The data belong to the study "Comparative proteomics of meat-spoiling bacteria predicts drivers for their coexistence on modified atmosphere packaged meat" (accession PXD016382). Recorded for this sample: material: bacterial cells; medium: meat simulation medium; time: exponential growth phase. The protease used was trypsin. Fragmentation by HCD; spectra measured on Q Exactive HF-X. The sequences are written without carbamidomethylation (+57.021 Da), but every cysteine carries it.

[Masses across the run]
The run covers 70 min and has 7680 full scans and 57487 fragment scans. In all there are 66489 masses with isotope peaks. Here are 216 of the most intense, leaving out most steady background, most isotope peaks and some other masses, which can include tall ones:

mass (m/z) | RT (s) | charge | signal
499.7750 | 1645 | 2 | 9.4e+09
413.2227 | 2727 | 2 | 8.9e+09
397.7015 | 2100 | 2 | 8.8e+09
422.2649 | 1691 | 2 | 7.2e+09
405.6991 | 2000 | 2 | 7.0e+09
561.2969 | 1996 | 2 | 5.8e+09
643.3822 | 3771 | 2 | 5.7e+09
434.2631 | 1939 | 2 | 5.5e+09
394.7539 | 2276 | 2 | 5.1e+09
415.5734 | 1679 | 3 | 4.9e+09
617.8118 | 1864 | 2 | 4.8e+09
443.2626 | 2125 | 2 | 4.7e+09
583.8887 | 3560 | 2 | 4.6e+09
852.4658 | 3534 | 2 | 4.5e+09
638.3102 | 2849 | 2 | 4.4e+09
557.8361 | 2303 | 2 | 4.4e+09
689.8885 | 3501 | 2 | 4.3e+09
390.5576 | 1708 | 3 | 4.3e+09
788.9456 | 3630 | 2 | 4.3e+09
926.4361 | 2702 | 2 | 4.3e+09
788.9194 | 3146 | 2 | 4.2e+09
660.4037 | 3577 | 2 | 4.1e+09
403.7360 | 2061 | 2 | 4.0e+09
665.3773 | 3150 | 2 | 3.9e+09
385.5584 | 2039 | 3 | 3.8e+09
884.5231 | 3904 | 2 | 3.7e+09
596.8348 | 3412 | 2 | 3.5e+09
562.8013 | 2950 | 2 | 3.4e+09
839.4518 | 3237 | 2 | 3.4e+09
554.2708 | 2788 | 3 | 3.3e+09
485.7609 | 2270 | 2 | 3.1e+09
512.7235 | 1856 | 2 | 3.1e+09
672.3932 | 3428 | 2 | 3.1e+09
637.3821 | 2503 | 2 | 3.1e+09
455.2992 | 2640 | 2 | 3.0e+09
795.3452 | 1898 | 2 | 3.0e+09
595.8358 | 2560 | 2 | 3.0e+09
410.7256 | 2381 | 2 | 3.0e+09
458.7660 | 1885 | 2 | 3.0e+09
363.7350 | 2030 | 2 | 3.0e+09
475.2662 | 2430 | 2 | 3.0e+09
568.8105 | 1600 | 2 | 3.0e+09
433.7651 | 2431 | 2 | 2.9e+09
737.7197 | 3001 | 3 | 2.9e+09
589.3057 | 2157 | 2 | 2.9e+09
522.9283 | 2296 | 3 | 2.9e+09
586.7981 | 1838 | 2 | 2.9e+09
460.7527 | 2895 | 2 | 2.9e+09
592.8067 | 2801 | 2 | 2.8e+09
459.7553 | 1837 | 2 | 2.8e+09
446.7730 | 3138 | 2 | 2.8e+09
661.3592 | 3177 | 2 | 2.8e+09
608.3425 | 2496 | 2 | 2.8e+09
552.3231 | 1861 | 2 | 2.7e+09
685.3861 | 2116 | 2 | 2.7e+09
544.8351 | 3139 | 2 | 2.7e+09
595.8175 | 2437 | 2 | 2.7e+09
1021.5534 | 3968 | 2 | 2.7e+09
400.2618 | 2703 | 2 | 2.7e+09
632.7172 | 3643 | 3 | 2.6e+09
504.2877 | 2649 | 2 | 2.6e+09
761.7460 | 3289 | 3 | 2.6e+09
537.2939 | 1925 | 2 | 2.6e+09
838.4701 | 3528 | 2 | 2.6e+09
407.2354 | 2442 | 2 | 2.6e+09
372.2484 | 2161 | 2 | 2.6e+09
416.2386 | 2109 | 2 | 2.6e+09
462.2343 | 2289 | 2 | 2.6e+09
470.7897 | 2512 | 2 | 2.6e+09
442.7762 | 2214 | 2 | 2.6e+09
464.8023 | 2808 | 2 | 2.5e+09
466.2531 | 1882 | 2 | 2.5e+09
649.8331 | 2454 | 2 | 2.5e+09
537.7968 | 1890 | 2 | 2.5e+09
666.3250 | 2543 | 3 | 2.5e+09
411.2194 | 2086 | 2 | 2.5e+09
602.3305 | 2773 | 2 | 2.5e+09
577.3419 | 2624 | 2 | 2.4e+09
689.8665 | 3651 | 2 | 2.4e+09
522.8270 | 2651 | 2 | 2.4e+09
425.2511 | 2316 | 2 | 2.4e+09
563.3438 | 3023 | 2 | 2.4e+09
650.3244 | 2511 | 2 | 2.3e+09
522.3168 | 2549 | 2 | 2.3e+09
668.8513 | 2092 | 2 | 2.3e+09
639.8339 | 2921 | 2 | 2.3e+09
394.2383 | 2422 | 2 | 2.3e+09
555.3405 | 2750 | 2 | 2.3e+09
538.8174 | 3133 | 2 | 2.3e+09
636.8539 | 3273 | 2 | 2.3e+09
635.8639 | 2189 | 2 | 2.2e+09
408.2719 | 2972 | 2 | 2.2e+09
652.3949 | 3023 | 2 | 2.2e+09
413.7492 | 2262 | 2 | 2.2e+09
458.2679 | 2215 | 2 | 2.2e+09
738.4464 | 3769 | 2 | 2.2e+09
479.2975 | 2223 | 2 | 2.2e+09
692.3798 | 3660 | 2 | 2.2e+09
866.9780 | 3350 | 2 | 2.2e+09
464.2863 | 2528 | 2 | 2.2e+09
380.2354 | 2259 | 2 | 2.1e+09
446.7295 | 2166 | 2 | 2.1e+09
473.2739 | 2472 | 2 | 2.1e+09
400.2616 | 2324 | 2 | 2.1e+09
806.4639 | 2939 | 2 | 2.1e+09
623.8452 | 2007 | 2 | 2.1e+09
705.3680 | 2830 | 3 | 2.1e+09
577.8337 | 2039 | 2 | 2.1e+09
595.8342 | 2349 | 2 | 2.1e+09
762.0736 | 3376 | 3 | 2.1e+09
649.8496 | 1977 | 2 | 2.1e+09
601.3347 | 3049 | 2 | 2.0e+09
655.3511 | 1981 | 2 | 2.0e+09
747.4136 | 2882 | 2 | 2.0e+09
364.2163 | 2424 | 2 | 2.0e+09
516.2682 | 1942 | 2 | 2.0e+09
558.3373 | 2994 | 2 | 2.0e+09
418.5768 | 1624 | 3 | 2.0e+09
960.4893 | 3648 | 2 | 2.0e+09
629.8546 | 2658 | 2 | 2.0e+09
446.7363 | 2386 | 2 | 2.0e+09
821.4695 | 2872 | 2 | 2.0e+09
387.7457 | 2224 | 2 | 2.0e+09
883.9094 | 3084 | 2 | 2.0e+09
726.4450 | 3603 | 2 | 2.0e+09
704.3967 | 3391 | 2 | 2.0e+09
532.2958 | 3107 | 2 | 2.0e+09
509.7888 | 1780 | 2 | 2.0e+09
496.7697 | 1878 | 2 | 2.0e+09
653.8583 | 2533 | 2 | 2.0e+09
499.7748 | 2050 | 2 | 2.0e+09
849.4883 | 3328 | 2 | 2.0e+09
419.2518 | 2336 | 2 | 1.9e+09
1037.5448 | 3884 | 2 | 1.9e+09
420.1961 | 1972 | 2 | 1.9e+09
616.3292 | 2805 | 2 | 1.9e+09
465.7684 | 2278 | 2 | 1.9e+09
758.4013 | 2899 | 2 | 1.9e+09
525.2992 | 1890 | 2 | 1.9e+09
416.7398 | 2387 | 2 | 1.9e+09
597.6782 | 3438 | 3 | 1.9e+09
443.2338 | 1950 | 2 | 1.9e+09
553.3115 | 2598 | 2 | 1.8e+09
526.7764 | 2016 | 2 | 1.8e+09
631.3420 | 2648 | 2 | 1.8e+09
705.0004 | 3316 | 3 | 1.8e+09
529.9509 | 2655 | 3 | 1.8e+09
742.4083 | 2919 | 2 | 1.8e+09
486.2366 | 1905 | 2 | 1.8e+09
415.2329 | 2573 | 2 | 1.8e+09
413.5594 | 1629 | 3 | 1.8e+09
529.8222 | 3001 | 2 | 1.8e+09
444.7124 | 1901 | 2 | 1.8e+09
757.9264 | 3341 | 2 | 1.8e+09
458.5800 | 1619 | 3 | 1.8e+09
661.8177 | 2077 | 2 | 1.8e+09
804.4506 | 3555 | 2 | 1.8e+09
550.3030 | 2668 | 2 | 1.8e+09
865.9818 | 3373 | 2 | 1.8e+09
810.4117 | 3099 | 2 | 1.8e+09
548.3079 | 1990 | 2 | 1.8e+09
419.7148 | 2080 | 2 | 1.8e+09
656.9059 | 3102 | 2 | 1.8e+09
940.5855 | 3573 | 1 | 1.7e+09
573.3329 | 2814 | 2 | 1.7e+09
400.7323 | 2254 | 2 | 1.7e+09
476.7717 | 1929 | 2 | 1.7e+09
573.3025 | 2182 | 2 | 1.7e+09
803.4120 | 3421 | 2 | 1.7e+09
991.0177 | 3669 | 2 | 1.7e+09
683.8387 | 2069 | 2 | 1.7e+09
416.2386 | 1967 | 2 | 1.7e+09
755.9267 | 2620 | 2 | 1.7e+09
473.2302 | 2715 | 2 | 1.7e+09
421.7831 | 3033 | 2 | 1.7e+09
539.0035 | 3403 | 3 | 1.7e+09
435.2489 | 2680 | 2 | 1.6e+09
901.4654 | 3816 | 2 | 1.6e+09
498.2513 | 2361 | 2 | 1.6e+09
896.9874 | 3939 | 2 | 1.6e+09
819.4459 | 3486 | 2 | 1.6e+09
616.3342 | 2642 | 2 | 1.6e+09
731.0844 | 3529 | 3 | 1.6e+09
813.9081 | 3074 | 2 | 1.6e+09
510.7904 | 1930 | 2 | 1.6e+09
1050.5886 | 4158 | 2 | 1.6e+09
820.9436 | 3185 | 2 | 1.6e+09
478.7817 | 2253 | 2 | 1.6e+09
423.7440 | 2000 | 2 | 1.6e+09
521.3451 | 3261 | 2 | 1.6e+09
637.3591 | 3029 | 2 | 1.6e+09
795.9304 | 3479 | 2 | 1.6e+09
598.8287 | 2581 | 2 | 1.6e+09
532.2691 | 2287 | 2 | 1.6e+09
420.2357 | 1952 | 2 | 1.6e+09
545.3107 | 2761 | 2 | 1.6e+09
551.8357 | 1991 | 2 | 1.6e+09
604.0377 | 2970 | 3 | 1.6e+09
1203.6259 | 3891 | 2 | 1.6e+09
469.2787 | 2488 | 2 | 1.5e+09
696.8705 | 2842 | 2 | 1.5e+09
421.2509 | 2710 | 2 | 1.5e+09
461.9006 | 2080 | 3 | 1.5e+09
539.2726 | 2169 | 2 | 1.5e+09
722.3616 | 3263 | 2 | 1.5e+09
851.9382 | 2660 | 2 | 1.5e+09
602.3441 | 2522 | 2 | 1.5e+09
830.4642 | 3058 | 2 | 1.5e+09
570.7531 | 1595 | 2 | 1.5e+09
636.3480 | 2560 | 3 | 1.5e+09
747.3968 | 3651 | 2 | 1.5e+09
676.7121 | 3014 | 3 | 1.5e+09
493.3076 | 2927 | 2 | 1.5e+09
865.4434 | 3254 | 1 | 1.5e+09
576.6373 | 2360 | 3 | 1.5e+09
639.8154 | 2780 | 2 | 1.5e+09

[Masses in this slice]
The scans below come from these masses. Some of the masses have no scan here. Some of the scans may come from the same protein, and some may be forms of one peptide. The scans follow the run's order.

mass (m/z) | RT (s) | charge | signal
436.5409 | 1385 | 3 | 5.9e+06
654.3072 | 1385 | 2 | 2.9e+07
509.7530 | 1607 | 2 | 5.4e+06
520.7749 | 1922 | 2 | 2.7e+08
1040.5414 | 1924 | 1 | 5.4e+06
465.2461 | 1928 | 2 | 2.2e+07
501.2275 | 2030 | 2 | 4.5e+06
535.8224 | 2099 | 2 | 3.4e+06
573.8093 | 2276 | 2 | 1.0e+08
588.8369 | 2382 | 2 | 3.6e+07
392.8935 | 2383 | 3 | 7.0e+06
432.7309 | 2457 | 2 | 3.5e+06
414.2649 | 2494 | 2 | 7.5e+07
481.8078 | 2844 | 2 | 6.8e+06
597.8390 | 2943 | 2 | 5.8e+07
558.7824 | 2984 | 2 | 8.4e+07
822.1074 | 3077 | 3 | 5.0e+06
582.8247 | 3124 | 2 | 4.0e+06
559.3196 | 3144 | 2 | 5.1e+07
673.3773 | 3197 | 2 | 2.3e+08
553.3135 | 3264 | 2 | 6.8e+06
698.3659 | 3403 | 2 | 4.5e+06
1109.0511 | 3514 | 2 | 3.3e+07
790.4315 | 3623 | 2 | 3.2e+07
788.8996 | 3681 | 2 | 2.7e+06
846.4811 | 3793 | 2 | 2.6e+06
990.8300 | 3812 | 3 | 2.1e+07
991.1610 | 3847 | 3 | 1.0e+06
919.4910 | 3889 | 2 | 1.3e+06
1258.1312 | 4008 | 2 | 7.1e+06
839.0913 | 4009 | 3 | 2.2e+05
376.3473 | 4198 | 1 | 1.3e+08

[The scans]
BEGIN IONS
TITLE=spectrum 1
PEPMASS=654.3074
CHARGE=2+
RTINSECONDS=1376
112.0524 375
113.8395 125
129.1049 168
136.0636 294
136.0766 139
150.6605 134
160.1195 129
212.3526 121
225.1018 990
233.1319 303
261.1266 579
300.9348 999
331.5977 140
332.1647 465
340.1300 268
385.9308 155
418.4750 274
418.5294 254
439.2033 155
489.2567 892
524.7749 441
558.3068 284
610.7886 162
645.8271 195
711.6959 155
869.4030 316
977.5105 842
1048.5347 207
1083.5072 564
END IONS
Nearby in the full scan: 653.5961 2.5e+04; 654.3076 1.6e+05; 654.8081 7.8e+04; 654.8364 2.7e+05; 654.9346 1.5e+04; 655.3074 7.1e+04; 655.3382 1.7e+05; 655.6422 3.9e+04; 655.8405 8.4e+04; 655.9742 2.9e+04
Fragment matches: 869.4030: y7 | 1083.5072: y9 +DV | 610.7886: y10 2+ +H | 225.1018: b2 +SH | 340.1300: b3 +D | 439.2033: b4 +V | 129.1049: y1-H2O | 136.0766: Y immonium
First choice: SHDVTNQESYK, 0.90
Source protein: Glucose-6-phosphate 1-dehydrogenase (zwf, A0A1D2LZM3)

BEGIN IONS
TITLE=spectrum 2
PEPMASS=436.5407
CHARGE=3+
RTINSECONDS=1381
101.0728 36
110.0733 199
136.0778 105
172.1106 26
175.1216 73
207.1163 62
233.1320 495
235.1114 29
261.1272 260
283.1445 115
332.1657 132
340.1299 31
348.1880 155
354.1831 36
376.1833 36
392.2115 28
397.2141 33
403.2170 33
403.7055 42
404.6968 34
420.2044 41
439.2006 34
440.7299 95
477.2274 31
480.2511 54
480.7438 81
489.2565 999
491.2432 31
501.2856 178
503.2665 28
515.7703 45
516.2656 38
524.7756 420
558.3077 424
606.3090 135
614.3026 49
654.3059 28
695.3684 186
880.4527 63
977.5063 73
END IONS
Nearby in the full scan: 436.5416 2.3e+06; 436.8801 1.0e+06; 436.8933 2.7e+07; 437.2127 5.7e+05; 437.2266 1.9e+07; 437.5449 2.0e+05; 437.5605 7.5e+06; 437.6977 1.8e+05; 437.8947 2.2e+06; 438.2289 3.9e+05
Fragment matches: 397.2141: y3 +SYK | 654.3059: y5 +QE | 340.1299: b3 +SHD | 439.2006: b4 +V | 110.0733: H immonium | 136.0778: Y immonium
First choice: SHDVTNQESYK, 0.90
Source protein: Glucose-6-phosphate 1-dehydrogenase (zwf, A0A1D2LZM3)

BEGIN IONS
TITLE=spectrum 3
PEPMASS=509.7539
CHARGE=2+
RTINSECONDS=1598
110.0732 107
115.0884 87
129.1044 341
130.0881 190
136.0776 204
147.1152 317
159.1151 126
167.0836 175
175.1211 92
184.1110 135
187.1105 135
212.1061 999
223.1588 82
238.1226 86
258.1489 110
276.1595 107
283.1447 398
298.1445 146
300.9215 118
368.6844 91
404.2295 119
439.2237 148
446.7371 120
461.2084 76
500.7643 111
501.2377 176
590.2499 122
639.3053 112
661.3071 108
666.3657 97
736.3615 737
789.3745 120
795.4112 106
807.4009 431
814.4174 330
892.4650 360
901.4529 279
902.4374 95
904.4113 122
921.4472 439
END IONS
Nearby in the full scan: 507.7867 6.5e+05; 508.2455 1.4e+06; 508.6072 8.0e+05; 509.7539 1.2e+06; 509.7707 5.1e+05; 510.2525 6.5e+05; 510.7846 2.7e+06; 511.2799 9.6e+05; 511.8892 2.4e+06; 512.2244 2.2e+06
Fragment matches: 147.1152: y1 +K | 276.1595: y2 +E | 439.2237: y3 +Y | 639.3053: y5 +EA | 736.3615: y6 +P | 368.6844: y6 2+ | 807.4009: y7 +A | 921.4472: y8 +N | 212.1061: b2 +PN | 283.1447: b3 +A | 129.1044: y1-H2O | 130.0881: y1-NH3 | 258.1489: y2-H2O | 904.4113: y8-NH3 | 184.1110: a2 | 501.2377: precursor-NH3 2+ | 298.1445: APE internal | 461.2084: PEAY internal | 136.0776: Y immonium
First choice: PNAPEAYEK, 0.99
Source protein: Glucose-6-phosphate 1-dehydrogenase (zwf, A0A1D2LZM3)

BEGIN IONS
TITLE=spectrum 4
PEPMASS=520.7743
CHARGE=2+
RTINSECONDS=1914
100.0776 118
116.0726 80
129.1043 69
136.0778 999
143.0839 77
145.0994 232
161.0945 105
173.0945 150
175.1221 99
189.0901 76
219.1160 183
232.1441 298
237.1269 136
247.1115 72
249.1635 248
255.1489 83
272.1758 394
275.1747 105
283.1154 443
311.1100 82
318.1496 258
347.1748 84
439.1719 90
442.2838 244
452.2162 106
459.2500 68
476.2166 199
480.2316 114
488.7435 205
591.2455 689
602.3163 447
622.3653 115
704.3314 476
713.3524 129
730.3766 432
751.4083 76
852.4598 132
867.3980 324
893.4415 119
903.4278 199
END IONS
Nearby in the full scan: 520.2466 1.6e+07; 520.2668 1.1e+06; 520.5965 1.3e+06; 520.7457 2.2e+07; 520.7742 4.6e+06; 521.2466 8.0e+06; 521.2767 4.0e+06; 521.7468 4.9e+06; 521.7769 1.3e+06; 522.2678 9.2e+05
Fragment matches: 275.1747: y3 +AGK | 622.3653: y6 +TFV | 751.4083: y7 +E | 852.4598: y8 +T | 189.0901: b2 +ST | 129.1043: y1-H2O | 161.0945: a2
First choice: STTETFVAGK, 0.90
Source protein: Glucose-6-phosphate 1-dehydrogenase (zwf, A0A1D2LZM3)

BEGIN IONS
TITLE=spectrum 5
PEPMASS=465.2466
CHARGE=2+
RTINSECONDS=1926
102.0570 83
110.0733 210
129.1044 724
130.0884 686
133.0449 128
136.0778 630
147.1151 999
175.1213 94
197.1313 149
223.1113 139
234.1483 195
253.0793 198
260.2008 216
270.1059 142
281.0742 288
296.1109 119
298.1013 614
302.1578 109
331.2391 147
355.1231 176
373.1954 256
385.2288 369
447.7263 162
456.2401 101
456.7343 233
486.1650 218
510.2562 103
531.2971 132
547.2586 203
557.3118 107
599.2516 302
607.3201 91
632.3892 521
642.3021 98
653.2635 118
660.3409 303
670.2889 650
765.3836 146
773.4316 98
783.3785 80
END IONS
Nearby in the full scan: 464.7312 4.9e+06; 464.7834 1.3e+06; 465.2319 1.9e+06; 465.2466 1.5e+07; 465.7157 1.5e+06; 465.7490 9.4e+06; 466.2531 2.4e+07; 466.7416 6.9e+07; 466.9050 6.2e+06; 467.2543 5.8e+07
Fragment matches: 147.1151: y1 +K | 260.2008: y2 +I | 331.2391: y3 +A | 632.3892: y6 +GMI | 385.2288: y7 2+ +H | 298.1013: b2 +CH | 355.1231: b3 +G | 486.1650: b4 +M | 599.2516: b5 +I | 670.2889: b6 +A | 783.3785: b7 +I | 129.1044: y1-H2O | 130.0884: y1-NH3 | 133.0449: a1 | 270.1059: a2 | 456.2401: precursor-H2O 2+ | 456.7343: precursor-NH3 2+ | 302.1578: GMI internal | 373.1954: GMIA internal | 110.0733: H immonium
First choice: CHGMIAIK, 0.99
Source protein: Cell division protein FtsA (ftsA, A0A1D2LTL3)

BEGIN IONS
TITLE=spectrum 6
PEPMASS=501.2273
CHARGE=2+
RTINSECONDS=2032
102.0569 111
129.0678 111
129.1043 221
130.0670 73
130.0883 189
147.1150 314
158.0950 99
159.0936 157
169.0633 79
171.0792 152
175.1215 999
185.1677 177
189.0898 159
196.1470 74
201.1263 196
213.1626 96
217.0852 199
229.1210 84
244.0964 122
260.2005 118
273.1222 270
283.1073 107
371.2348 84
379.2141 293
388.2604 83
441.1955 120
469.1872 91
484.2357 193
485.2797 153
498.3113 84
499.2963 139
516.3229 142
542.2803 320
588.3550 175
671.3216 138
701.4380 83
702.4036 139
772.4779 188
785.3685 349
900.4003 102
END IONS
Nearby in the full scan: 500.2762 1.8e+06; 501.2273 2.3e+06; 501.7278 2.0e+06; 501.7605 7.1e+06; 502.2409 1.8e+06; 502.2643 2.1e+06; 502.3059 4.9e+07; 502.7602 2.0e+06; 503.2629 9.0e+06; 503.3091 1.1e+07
Fragment matches: 175.1215: y1 +R | 379.2141: y3 +GF | 542.2803: y4 +Y | 671.3216: y5 +E | 785.3685: y6 +N | 900.4003: y7 +D | 217.0852: b2 +TD | 158.0950: y1-NH3 | 189.0898: a2 | 102.0569: E immonium
First choice: TDNEYGFR, 0.99
Source protein: Ktr system potassium uptake protein D (ktrD, A0A1D2K2F8)

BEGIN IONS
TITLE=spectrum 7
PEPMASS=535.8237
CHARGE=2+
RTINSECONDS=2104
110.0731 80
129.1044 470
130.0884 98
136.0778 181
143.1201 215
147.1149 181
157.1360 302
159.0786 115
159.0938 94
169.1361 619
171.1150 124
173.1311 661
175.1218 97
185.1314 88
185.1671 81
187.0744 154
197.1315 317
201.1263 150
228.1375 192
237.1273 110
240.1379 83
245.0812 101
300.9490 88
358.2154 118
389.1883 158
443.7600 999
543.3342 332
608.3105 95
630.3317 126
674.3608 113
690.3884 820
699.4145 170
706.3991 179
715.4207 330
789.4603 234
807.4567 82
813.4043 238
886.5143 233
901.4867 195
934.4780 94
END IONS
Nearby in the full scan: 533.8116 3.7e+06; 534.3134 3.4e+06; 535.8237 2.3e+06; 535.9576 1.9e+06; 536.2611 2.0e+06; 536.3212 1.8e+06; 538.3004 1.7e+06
Fragment matches: 147.1149: y1 +K | 690.3884: y7 | 789.4603: y8 +V | 886.5143: y9 +P | 443.7600: y9 2+ | 185.1314: b2 +AI | 129.1044: y1-H2O | 130.0884: y1-NH3 | 157.1360: a2
First choice: AIPVGGSQITK, 0.85; anything else, 0.15
Source protein: Cell division protein FtsA (ftsA, A0A1D2LTL3)

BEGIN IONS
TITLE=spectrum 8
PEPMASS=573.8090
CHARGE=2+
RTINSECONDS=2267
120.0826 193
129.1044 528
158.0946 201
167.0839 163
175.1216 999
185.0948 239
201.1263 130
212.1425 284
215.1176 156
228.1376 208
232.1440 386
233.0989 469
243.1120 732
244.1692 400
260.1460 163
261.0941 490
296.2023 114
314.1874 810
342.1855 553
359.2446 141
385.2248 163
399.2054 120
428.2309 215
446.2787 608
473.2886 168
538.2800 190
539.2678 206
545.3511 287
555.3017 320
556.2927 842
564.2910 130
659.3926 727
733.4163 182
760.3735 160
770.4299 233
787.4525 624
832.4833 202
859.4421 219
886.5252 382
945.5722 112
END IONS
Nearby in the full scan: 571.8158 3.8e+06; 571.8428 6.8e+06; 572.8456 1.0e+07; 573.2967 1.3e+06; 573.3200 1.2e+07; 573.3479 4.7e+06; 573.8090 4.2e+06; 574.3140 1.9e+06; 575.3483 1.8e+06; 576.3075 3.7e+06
Fragment matches: 175.1216: y1 +R | 359.2446: y3 +AI | 446.2787: y4 +S | 545.3511: y5 +V | 659.3926: y6 +N | 787.4525: y7 +Q | 886.5252: y8 +V | 261.0941: b2 +EM | 158.0946: y1-NH3 | 770.4299: y7-NH3 | 385.2248: y7-H2O 2+ | 233.0989: a2
First choice: EMVQNVSAIR, 0.99
Source protein: Glucose-6-phosphate 1-dehydrogenase (zwf, A0A1D2LZM3)

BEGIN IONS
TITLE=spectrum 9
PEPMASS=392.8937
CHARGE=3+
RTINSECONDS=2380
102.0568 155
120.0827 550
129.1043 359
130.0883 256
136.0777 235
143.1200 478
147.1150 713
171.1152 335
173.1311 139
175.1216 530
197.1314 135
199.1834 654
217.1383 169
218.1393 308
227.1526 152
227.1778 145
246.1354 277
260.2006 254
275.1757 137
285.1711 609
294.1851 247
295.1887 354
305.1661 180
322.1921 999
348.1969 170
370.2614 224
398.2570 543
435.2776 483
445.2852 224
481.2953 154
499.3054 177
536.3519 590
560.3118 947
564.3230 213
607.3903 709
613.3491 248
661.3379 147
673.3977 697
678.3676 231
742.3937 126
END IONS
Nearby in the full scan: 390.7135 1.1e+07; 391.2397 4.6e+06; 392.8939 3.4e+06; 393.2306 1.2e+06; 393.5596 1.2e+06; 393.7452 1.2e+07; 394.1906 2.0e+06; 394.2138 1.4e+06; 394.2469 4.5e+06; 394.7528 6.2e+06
Fragment matches: 175.1216: y1 +R | 322.1921: y2 +F | 435.2776: y3 +L | 218.1393: y3 2+ | 564.3230: y4 +E | 678.3676: y5 +N | 285.1711: b2 +RQ | 398.2570: b3 +L | 499.3054: b4 +T | 613.3491: b5 +N | 742.3937: b6 +E | 305.1661: y2-NH3 | 661.3379: y5-NH3 | 481.2953: b4-H2O | 370.2614: a3 | 102.0568: E immonium | 120.0827: F immonium
First choice: RQLTNELFR, 0.99
Source protein: Glucose-6-phosphate 1-dehydrogenase (zwf, A0A1D2LZM3)

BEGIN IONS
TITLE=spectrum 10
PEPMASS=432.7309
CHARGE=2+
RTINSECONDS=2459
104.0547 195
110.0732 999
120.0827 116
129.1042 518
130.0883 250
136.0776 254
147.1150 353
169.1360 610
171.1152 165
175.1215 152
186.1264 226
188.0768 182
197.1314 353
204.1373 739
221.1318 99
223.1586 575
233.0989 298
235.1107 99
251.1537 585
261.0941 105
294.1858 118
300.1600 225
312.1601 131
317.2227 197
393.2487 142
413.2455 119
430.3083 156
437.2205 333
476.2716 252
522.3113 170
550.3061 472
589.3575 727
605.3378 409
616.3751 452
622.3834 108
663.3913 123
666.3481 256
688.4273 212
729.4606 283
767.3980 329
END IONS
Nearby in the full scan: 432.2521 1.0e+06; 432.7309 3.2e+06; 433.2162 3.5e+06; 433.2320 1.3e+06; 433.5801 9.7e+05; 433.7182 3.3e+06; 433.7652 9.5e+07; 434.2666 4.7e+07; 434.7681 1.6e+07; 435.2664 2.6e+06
Fragment matches: 175.1215: y1 +R | 666.3481: y6 | 767.3980: y7 +T | 171.1152: a2 | 104.0547: M immonium | 120.0827: F immonium
First choice: PTGMFGVR, 0.55; anything else, 0.45
Source protein: Cell division protein FtsA (ftsA, A0A1D2LTL3), if the peptide is right

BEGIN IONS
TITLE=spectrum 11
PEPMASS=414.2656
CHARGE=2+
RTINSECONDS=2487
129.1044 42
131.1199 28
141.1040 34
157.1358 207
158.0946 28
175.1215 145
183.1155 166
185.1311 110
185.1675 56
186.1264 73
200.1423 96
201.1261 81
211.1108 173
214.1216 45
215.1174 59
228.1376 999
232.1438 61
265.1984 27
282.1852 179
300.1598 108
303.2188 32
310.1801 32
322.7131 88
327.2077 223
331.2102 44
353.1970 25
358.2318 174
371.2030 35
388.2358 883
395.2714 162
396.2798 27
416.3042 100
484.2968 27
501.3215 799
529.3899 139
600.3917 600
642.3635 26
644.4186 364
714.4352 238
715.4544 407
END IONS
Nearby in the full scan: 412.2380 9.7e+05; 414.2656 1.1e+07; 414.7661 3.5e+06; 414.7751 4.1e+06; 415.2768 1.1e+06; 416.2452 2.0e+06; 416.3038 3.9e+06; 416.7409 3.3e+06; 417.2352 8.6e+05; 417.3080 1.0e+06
Fragment matches: 175.1215: y1 +R | 232.1438: y2 +G | 331.2102: y3 +V | 388.2358: y4 +G | 501.3215: y5 +I | 600.3917: y6 +V | 714.4352: y7 +N | 228.1376: b2 +LN | 327.2077: b3 +V | 158.0946: y1-NH3 | 215.1174: y2-NH3 | 484.2968: y5-NH3 | 211.1108: b2-NH3 | 310.1801: b3-NH3 | 200.1423: a2 | 186.1264: NV-CO internal | 214.1216: NV internal
First choice: LNVIGVGR, 0.99
Source protein: Cell division protein FtsA (ftsA, A0A1D2LTL3)

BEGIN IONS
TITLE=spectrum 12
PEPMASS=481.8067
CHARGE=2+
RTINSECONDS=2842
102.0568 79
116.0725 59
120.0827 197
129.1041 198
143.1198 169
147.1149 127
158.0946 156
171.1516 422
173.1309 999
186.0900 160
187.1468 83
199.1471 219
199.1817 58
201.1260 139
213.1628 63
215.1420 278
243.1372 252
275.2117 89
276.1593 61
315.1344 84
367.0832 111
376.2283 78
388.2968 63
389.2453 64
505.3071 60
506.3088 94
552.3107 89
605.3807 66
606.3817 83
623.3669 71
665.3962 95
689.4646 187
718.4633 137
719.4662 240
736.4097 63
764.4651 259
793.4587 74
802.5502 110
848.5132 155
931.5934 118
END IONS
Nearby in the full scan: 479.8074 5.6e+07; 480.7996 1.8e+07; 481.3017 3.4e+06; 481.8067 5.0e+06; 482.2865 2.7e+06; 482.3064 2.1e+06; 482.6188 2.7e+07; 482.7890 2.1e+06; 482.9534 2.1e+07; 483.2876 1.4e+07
Fragment matches: 147.1149: y1 +K | 276.1593: y2 +E | 389.2453: y3 +I | 552.3107: y4 +Y | 665.3962: y5 +L | 764.4651: y6 +V | 199.1471: b2 +VV | 129.1041: y1-H2O | 171.1516: a2 | 376.2283: VLY internal | 102.0568: E immonium
First choice: VVVLYIEK, 0.99
Source protein: Peptidase S51 dipeptidase E (BTBSAS_140004, A0A1D2L3E9)
Probably co-isolated: SINAEEISTIIKK [z=3] - 201.1260: b2 | 275.2117: y2 | 388.2968: y3 | 689.4646: y6 | 802.5502: y7 | 931.5934: y8

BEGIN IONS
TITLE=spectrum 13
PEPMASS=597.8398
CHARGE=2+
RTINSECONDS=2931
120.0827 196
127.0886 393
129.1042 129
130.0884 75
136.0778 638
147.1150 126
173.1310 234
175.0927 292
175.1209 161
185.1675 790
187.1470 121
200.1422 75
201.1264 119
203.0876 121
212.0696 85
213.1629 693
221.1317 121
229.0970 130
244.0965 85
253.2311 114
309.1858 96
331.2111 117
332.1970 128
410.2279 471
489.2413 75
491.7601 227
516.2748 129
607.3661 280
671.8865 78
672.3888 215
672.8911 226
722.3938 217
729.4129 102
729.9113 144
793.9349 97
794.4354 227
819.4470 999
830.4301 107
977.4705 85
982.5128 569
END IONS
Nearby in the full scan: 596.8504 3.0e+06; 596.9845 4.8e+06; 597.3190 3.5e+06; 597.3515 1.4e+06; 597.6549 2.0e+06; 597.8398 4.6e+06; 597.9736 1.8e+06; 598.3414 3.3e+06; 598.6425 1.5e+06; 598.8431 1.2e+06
Fragment matches: 175.1209: y1 +R | 331.2111: y3 +GV | 607.3661: y5 +YI | 722.3938: y6 +D | 819.4470: y7 +P | 410.2279: y7 2+ | 982.5128: y8 +Y | 491.7601: y8 2+ | 213.1629: b2 +IV | 185.1675: a2 | 489.2413: PDYI internal | 136.0778: Y immonium
First choice: IVYPDYIGVR, 0.99
Source protein: Cell division protein FtsA (ftsA, A0A1D2LTL3)

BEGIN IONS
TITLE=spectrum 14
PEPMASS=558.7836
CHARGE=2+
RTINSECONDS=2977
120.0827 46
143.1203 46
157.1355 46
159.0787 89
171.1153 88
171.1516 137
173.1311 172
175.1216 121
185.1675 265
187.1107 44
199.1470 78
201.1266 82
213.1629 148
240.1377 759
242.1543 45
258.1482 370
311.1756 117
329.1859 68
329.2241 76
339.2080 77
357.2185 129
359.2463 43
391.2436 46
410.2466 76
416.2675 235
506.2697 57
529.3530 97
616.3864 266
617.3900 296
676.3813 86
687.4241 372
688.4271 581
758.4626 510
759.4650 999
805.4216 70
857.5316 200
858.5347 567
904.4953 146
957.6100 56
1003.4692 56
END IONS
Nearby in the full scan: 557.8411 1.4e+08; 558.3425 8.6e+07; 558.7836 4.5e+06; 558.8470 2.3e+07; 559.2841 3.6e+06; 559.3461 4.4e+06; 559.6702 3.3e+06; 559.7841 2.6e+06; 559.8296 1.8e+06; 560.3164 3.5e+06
Fragment matches: 1003.4692: y8 | 201.1266: b2 +IS | 173.1311: a2 | 120.0827: F immonium
First choice: ISFESCVFK, 0.90
Source protein: Cell division protein FtsA (ftsA, A0A1D2LTL3)

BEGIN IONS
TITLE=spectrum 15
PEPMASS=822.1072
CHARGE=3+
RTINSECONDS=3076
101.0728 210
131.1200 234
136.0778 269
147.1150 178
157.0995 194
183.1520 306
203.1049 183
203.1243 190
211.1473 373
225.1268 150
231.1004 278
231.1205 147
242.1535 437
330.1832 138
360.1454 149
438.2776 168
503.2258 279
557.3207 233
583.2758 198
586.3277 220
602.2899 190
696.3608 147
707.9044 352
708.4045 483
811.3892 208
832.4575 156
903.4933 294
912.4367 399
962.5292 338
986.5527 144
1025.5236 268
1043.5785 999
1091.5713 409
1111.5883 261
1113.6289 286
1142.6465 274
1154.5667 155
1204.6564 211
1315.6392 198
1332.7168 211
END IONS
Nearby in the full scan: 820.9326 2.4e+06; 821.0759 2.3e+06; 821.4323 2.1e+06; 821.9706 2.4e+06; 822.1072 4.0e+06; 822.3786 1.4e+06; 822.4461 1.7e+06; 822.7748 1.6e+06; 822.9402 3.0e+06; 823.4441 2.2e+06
Fragment matches: 147.1150: y1 +K | 832.4575: y7 | 903.4933: y8 +A | 1113.6289: y10 +PL | 557.3207: y10 2+ | 1111.5883: y21 2+ | 242.1535: b2 +IQ | 225.1268: b2-NH3 | 101.0728: Q immonium
First choice: IQADAIHIGQSDTPLAETVEQVK as its M+1 isotope, 0.60; anything else, 0.40
Source protein: Thiamine-phosphate synthase (thiE, A0A291BX92), if the peptide is right

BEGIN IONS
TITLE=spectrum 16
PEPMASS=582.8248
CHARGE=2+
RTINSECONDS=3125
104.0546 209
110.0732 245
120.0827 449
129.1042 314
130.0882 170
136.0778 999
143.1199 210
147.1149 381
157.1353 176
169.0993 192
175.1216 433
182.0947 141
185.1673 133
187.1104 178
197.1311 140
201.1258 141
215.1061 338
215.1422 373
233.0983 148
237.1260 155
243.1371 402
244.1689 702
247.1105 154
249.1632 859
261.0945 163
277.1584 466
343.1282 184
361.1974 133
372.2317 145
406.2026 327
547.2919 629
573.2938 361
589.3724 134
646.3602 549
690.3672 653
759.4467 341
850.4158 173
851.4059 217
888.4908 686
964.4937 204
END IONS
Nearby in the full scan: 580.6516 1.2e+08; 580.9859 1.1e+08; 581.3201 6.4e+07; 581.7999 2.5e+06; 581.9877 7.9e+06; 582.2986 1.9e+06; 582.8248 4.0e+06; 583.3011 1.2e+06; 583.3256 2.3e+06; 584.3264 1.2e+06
Fragment matches: 175.1216: y1 +R | 547.2919: y5 | 646.3602: y6 +V | 759.4467: y7 +I | 888.4908: y8 +E | 277.1584: b2 +YL | 406.2026: b3 +E | 249.1632: a2 | 201.1258: LS internal | 215.1422: LE-CO internal | 243.1371: LE internal | 136.0778: Y immonium
First choice: YLEIVGLSDR, 0.99
Source protein: Methionine ABC transporter (ATP-binding protein) (metN, A0A2X0S8S6)

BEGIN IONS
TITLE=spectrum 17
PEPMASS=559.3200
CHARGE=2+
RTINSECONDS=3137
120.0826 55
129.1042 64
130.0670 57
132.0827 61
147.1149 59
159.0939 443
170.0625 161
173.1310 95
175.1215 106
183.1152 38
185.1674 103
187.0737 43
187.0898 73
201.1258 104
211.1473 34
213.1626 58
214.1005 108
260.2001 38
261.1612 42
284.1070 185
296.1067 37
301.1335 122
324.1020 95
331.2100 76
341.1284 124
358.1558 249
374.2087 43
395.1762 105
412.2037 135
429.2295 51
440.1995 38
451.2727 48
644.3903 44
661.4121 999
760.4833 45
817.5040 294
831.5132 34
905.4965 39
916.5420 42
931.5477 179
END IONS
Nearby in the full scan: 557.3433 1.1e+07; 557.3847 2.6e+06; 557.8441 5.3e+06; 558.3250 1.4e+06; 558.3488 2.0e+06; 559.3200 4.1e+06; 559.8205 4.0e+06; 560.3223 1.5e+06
Fragment matches: 175.1215: y1 +R | 451.2727: y3 +YI | 661.4121: y5 +PI | 331.2100: y5 2+ | 760.4833: y6 +V | 817.5040: y7 +G | 931.5477: y8 +N | 301.1335: b2 +WN | 358.1558: b3 +G | 644.3903: y5-NH3 | 284.1070: b2-NH3 | 341.1284: b3-NH3 | 440.1995: b4-NH3 | 211.1473: PI internal | 159.0939: W immonium
First choice: WNGVPIYIR, 0.99
Source protein: Glucose-6-phosphate 1-dehydrogenase (zwf, A0A1D2LZM3)

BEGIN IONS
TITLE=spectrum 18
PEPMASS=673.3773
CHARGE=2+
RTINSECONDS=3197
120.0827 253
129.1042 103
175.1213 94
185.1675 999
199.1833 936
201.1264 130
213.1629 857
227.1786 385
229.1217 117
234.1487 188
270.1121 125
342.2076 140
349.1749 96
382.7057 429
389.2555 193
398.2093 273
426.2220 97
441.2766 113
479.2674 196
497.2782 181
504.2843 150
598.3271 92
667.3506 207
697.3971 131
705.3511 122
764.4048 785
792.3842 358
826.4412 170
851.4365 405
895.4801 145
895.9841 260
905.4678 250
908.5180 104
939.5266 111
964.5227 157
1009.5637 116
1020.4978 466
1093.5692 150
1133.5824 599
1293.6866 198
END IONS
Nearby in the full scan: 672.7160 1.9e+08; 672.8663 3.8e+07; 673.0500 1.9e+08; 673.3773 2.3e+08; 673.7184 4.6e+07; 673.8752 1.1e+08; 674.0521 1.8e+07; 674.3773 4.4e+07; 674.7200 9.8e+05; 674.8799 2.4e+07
Fragment matches: 234.1487: y2 +SK | 349.1749: y3 +D | 705.3511: y6 +NEL | 792.3842: y7 +S | 905.4678: y8 +L | 1020.4978: y9 +D | 1133.5824: y10 +L | 213.1629: b2 +VL | 441.2766: b4 +LD | 129.1042: y1-H2O | 185.1675: a2 | 342.2076: LLD internal
First choice: VLLDLSNELDSK, 0.99
Source protein: Glucose-6-phosphate 1-dehydrogenase (zwf, A0A1D2LZM3)

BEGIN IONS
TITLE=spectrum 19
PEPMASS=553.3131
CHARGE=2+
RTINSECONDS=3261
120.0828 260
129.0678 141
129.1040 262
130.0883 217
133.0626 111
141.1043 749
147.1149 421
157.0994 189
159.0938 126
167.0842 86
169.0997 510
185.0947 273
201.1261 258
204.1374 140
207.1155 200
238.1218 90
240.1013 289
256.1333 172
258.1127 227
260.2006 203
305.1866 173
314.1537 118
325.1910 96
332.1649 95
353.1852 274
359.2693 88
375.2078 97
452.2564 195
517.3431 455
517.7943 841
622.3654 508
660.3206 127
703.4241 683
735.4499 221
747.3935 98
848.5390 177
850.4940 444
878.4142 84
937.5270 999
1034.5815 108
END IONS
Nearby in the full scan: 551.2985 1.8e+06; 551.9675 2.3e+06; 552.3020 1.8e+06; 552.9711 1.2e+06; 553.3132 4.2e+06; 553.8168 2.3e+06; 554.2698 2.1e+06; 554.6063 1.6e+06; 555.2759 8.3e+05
Fragment matches: 147.1149: y1 +K | 260.2006: y2 +I | 359.2693: y3 +V | 517.3431: y5 +GT | 703.4241: y6 +W | 850.4940: y7 +F | 937.5270: y8 +S | 1034.5815: y9 +P | 517.7943: y9 2+ | 169.0997: b2 +AP | 256.1333: b3 +S | 129.1040: y1-H2O | 130.0883: y1-NH3 | 238.1218: b3-H2O | 141.1043: a2 | 157.0994: PS-CO internal | 167.0842: PS-H2O internal | 185.0947: PS internal | 201.1261: TV internal | 314.1537: PSF-H2O internal | 332.1649: PSF internal | 120.0828: F immonium | 159.0938: W immonium
First choice: APSFWGTVIK, 0.99
Source protein: TerC family protein (CNY62_02990, A0A1D2L5P4)

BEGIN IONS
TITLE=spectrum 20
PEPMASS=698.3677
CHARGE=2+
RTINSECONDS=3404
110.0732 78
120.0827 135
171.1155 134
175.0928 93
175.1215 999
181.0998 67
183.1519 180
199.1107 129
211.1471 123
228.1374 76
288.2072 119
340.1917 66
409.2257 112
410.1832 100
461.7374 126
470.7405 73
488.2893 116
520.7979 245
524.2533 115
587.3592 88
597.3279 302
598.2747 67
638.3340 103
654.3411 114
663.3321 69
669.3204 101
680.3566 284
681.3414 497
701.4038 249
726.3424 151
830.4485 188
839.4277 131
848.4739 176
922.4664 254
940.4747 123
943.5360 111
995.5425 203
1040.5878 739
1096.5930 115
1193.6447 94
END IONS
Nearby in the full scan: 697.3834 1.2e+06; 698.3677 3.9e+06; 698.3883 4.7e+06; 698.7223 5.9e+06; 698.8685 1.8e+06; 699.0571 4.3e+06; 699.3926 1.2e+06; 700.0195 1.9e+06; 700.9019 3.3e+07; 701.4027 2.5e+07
Fragment matches: 175.1215: y1 +R | 587.3592: y5 | 701.4038: y6 +N | 848.4739: y7 +F | 995.5425: y8 +F | 1096.5930: y9 +T | 1193.6447: y10 +P | 597.3279: y10 2+ | 175.0928: a2 | 120.0827: F immonium
First choice: MAPTFFNEIAVR, 0.99
Source protein: Glucose-6-phosphate 1-dehydrogenase (zwf, A0A1D2LZM3)

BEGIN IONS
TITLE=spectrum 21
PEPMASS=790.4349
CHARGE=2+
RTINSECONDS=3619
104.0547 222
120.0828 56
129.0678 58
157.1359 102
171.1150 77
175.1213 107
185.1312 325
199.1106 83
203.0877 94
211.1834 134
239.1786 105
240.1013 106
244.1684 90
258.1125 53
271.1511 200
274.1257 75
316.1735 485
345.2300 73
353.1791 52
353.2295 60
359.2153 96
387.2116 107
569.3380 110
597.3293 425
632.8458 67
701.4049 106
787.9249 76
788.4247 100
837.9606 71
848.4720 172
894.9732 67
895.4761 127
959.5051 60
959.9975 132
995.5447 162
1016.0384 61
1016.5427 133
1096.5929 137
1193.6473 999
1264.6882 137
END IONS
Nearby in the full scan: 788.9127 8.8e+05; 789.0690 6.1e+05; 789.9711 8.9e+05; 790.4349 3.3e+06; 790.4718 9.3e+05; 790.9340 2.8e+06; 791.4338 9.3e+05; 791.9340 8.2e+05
Against scan 20, the neutral mass is about 184.13 Da heavier. Recurring here: scan 20's y1, y6, y7, y8, y9, y10 and y10 2+.
Fragment matches: 175.1213: y1 +R | 345.2300: y3 +AV | 701.4049: y6 +NEI | 848.4720: y7 +F | 995.5447: y8 +F | 1096.5929: y9 +T | 1193.6473: y10 +P | 597.3293: y10 2+ | 1264.6882: y11 +A | 632.8458: y11 2+ | 185.1312: b2 +LA | 316.1735: b3 +M | 387.2116: b4 +A | 157.1359: a2 | 359.2153: a4 | 171.1150: AV internal | 199.1106: PT internal | 203.0877: AM internal | 274.1257: AMA internal | 104.0547: M immonium | 120.0828: F immonium
First choice: LAMAPTFFNEIAVR, 0.99
Source protein: Glucose-6-phosphate 1-dehydrogenase (zwf, A0A1D2LZM3)

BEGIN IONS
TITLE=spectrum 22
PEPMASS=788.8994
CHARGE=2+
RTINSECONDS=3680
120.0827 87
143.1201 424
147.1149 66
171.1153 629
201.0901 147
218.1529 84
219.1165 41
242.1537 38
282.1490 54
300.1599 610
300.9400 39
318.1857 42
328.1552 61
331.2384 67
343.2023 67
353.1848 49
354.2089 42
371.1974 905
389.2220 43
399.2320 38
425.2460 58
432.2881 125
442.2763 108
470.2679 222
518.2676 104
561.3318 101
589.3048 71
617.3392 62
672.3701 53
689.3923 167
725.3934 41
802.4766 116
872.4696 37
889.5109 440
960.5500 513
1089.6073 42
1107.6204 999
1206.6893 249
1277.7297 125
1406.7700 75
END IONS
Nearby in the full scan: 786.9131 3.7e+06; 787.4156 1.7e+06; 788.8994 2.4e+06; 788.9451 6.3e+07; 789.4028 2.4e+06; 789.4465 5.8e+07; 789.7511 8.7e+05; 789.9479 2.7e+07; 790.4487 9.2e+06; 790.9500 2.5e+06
Fragment matches: no assignments
First choice: no confident match

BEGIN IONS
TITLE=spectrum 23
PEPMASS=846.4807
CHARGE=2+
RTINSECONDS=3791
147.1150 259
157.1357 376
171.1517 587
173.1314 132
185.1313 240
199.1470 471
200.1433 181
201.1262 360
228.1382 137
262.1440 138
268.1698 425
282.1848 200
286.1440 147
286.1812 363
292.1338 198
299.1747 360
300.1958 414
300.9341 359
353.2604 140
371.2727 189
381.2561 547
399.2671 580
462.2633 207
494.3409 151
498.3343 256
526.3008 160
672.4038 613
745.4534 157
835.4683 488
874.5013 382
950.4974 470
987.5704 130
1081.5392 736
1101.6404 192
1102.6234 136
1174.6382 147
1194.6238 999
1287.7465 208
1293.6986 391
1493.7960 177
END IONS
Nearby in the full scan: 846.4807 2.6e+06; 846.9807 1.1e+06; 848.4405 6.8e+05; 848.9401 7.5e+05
Fragment matches: 147.1150: y1 +K | 262.1440: y2 +D | 462.2633: y4 +SL | 672.4038: y6 +PL | 835.4683: y7 +Y | 950.4974: y8 +D | 1081.5392: y9 +M | 1194.6238: y10 +L | 1293.6986: y11 +V | 199.1470: b2 +VV | 286.1812: b3 +S | 399.2671: b4 +L | 498.3343: b5 +V | 268.1698: b3-H2O | 381.2561: b4-H2O | 171.1517: a2 | 371.2727: a4 | 173.1314: SL-CO internal | 201.1262: SL internal | 282.1848: VSL-H2O internal | 300.1958: VSL internal
First choice: VVSLVLMDYPLSLDK, 0.99
Source protein: Glucose-6-phosphate 1-dehydrogenase (zwf, A0A1D2LZM3)

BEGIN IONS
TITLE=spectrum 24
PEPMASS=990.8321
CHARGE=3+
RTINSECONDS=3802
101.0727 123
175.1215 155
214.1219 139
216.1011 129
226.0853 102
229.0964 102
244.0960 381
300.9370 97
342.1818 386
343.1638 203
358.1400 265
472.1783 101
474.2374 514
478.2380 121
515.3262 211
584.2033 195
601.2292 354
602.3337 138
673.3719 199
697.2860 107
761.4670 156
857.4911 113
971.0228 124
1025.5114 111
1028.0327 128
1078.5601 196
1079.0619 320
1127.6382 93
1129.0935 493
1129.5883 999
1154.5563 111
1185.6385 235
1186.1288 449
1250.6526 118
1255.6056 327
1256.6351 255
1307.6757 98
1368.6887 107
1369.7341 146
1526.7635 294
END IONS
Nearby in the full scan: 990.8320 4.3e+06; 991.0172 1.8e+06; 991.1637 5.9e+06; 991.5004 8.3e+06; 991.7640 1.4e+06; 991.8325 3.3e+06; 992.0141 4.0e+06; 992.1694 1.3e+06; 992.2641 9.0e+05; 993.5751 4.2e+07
Fragment matches: 175.1215: y1 +R | 474.2374: y4 +PSD | 602.3337: y5 +K | 673.3719: y6 +A | 857.4911: y8 +AI | 1127.6382: y11 +AAQ | 1028.0327: y19 2+ | 1078.5601: y20 2+ +T | 1129.0935: y21 2+ +T | 244.0960: b2 +NE | 358.1400: b3 +N | 601.2292: b5 +NE | 226.0853: b2-H2O | 584.2033: b5-NH3 | 697.2860: b6-NH3 | 216.1011: a2 | 229.0964: NN internal | 343.1638: QDV internal | 101.0727: Q immonium | 1079.0619: y20 2+ iso1 | 1129.5883: y21 2+ iso1
First choice: NENNEITTDDIQDVIEAAQAIAKPSDR, 0.99
Source protein: Cell division protein FtsA (ftsA, A0A1D2LTL3)
Probably co-isolated: VNQIGTLTETFDAIEMAK [z=2] - 214.1219: b2 | 342.1818: b3 | 478.2380: y4 | 1025.5114: y9 | 1154.5563: y10 | 1255.6056: y11 | 1368.6887: y12 | 1526.7635: y14

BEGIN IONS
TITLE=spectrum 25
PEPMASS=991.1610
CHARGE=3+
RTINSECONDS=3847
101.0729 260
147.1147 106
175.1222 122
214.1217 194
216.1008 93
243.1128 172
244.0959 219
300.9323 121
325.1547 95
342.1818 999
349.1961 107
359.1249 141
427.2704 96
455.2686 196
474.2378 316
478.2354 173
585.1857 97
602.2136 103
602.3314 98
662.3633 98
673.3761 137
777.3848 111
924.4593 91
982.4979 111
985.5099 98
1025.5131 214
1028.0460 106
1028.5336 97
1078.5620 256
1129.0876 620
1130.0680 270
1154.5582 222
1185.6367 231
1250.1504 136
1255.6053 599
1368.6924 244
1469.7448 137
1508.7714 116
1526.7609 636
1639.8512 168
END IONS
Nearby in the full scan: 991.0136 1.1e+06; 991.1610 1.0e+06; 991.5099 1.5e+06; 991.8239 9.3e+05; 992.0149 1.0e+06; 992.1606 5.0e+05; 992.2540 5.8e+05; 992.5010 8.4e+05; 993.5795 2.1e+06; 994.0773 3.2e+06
Compared with scan 24, the neutral mass is about 0.99 Da heavier. Shared peaks include scan 24's b2, y1, y4, y5, y6, y19 2+, y20 2+ and y21 2+. Shifted by that mass: scan 24's b3 to 359.1249, b5 to 602.2136.
Fragment matches: 175.1222: y1 +R | 474.2378: y4 +PSD | 602.3314: y5 +K | 673.3761: y6 +A | 1028.0460: y19 2+ | 1078.5620: y20 2+ +T | 1129.0876: y21 2+ +T | 1185.6367: y22 2+ +I | 1250.1504: y23 2+ +E | 244.0959: b2 +NE | 359.1249: b3 +N[Deamidated] | 602.2136: b5 +NE | 585.1857: b5-NH3 | 216.1008: a2 | 342.1818: AAQA internal | 101.0729: Q immonium
First choice: NEN[Deamidated]NEITTDDIQDVIEAAQAIAKPSDR, 0.85; anything else, 0.15
Source protein: Cell division protein FtsA (ftsA, A0A1D2LTL3)

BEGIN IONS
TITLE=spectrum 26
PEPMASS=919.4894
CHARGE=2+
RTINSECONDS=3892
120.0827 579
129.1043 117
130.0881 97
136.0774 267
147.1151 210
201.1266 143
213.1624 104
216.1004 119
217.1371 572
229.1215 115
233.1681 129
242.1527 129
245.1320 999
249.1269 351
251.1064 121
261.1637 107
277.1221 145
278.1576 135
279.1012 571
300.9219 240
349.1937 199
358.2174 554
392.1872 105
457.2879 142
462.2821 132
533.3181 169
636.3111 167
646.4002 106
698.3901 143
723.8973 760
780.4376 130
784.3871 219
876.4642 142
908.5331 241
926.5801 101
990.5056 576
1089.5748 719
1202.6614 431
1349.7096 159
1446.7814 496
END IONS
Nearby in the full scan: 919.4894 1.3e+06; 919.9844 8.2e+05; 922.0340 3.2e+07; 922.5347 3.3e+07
Fragment matches: 147.1151: y1 +K | 278.1576: y2 +M | 349.1937: y3 +A | 462.2821: y4 +L | 533.3181: y5 +A | 646.4002: y6 +I | 876.4642: y8 +DD | 990.5056: y9 +N | 1089.5748: y10 +V | 1202.6614: y11 +I | 1446.7814: y13 +PF | 723.8973: y13 2+ | 780.4376: y14 2+ +I | 279.1012: b2 +YD | 392.1872: b3 +I | 636.3111: b5 +PF | 129.1043: y1-H2O | 130.0881: y1-NH3 | 251.1064: a2 | 201.1266: DI-CO internal | 213.1624: IV internal | 217.1371: PF-CO internal | 229.1215: DI internal | 233.1681: FI-CO internal | 245.1320: PF internal | 261.1637: FI internal | 358.2174: IPF internal | 457.2879: PFIV internal | 120.0827: F immonium | 136.0774: Y immonium
First choice: YDIPFIVNDDIALAMK, 0.99
Source protein: Thiamine-phosphate synthase (thiE, A0A291BX92)

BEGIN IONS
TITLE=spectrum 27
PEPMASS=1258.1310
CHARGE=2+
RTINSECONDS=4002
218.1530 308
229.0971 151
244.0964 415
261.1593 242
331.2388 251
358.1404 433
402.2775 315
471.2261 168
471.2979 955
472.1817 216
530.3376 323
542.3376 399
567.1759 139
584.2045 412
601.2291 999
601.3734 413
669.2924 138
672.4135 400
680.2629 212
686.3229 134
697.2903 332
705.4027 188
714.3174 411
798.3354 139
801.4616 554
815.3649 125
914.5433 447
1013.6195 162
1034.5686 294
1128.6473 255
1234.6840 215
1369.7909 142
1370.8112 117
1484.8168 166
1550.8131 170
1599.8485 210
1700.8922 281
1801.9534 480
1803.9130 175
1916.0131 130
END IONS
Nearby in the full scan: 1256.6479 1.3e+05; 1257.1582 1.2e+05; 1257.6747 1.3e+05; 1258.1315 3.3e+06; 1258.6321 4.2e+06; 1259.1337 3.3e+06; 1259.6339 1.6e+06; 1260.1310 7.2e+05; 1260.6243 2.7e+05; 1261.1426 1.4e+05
Compared with scan 24, this peptide measures about 455.23 Da lighter. Recurring here: scan 24's b2, b3 and b5. Shifted by that mass: that scan's y11 to 672.4135 (y7 here).
Fragment matches: 218.1530: y2 +AK | 331.2388: y3 +I | 402.2775: y4 +A | 530.3376: y5 +Q | 601.3734: y6 +A | 672.4135: y7 +A | 801.4616: y8 +E | 914.5433: y9 +I | 1013.6195: y10 +V | 1128.6473: y11 +D | 1369.7909: y13 +IQ | 1484.8168: y14 +D | 1599.8485: y15 +D | 1700.8922: y16 +T | 1801.9534: y17 +T | 244.0964: b2 +NE | 358.1404: b3 +N | 472.1817: b4 +N | 601.2291: b5 +E | 714.3174: b6 +I | 815.3649: b7 +T | 584.2045: b5-NH3 | 697.2903: b6-NH3 | 798.3354: b7-NH3 | 686.3229: a6 | 229.0971: NN internal | 471.2261: NNEI internal
First choice: NENNEITTDDIQDVIEAAQAIAK, 0.99
Source protein: Cell division protein FtsA (ftsA, A0A1D2LTL3)

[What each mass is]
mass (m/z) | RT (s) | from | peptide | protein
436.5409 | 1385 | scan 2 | SHDVTNQESYK | zwf
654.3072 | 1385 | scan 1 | SHDVTNQESYK | zwf
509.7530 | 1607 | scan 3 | PNAPEAYEK | zwf
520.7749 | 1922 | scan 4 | STTETFVAGK | zwf
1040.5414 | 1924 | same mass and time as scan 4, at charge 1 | STTETFVAGK | zwf
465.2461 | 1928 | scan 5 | CHGMIAIK | ftsA
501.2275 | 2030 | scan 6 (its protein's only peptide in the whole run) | TDNEYGFR | ktrD (rests on one peptide)
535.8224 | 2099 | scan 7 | AIPVGGSQITK | ftsA
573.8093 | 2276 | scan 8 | EMVQNVSAIR | zwf
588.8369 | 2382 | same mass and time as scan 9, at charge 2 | RQLTNELFR | zwf
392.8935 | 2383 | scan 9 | RQLTNELFR | zwf
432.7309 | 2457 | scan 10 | PTGMFGVR (uncertain) | ftsA, if the peptide is right
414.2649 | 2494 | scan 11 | LNVIGVGR | ftsA
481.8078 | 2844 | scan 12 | VVVLYIEK | Peptidase S51 dipeptidase E (A0A1D2L3E9)
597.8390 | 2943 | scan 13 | IVYPDYIGVR | ftsA
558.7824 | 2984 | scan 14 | ISFESCVFK | ftsA
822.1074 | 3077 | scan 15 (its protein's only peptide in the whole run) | IQADAIHIGQSDTPLAETVEQVK as its M+1 isotope (uncertain) | thiE, if the peptide is right (rests on one peptide)
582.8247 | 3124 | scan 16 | YLEIVGLSDR | metN
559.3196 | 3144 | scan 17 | WNGVPIYIR | zwf
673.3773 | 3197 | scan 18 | VLLDLSNELDSK | zwf
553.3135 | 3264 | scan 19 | APSFWGTVIK | TerC family protein (A0A1D2L5P4)
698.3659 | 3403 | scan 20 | MAPTFFNEIAVR | zwf
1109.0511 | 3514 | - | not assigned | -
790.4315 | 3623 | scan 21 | LAMAPTFFNEIAVR | zwf
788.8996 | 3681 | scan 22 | not assigned | -
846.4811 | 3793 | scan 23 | VVSLVLMDYPLSLDK | zwf
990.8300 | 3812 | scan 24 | NENNEITTDDIQDVIEAAQAIAKPSDR | ftsA
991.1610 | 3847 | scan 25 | NEN[Deamidated]NEITTDDIQDVIEAAQAIAKPSDR | ftsA
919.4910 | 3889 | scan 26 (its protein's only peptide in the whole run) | YDIPFIVNDDIALAMK | thiE (rests on one peptide)
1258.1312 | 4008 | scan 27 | NENNEITTDDIQDVIEAAQAIAK | ftsA
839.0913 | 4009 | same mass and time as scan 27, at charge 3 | NENNEITTDDIQDVIEAAQAIAK | ftsA
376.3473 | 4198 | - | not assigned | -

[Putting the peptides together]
- Scans 1, 2, 3, 4, 8, 9, 17, 18, 20, 21 and 23: 10 peptides of Glucose-6-phosphate 1-dehydrogenase (zwf, A0A1D2LZM3). These scans cover residues 50-58, 85-107, 118-131, 185-194, 246-260, 314-323, 331-339 and 413-421 of its 489 residues.
- Scans 5, 7, 11, 13, 14, 24, 25 and 27: 7 peptides of Cell division protein FtsA (ftsA, A0A1D2LTL3). These scans cover residues 29-36, 89-123, 126-134, 229-239 and 348-357 of its 419 residues. Scan 10 may belong here too.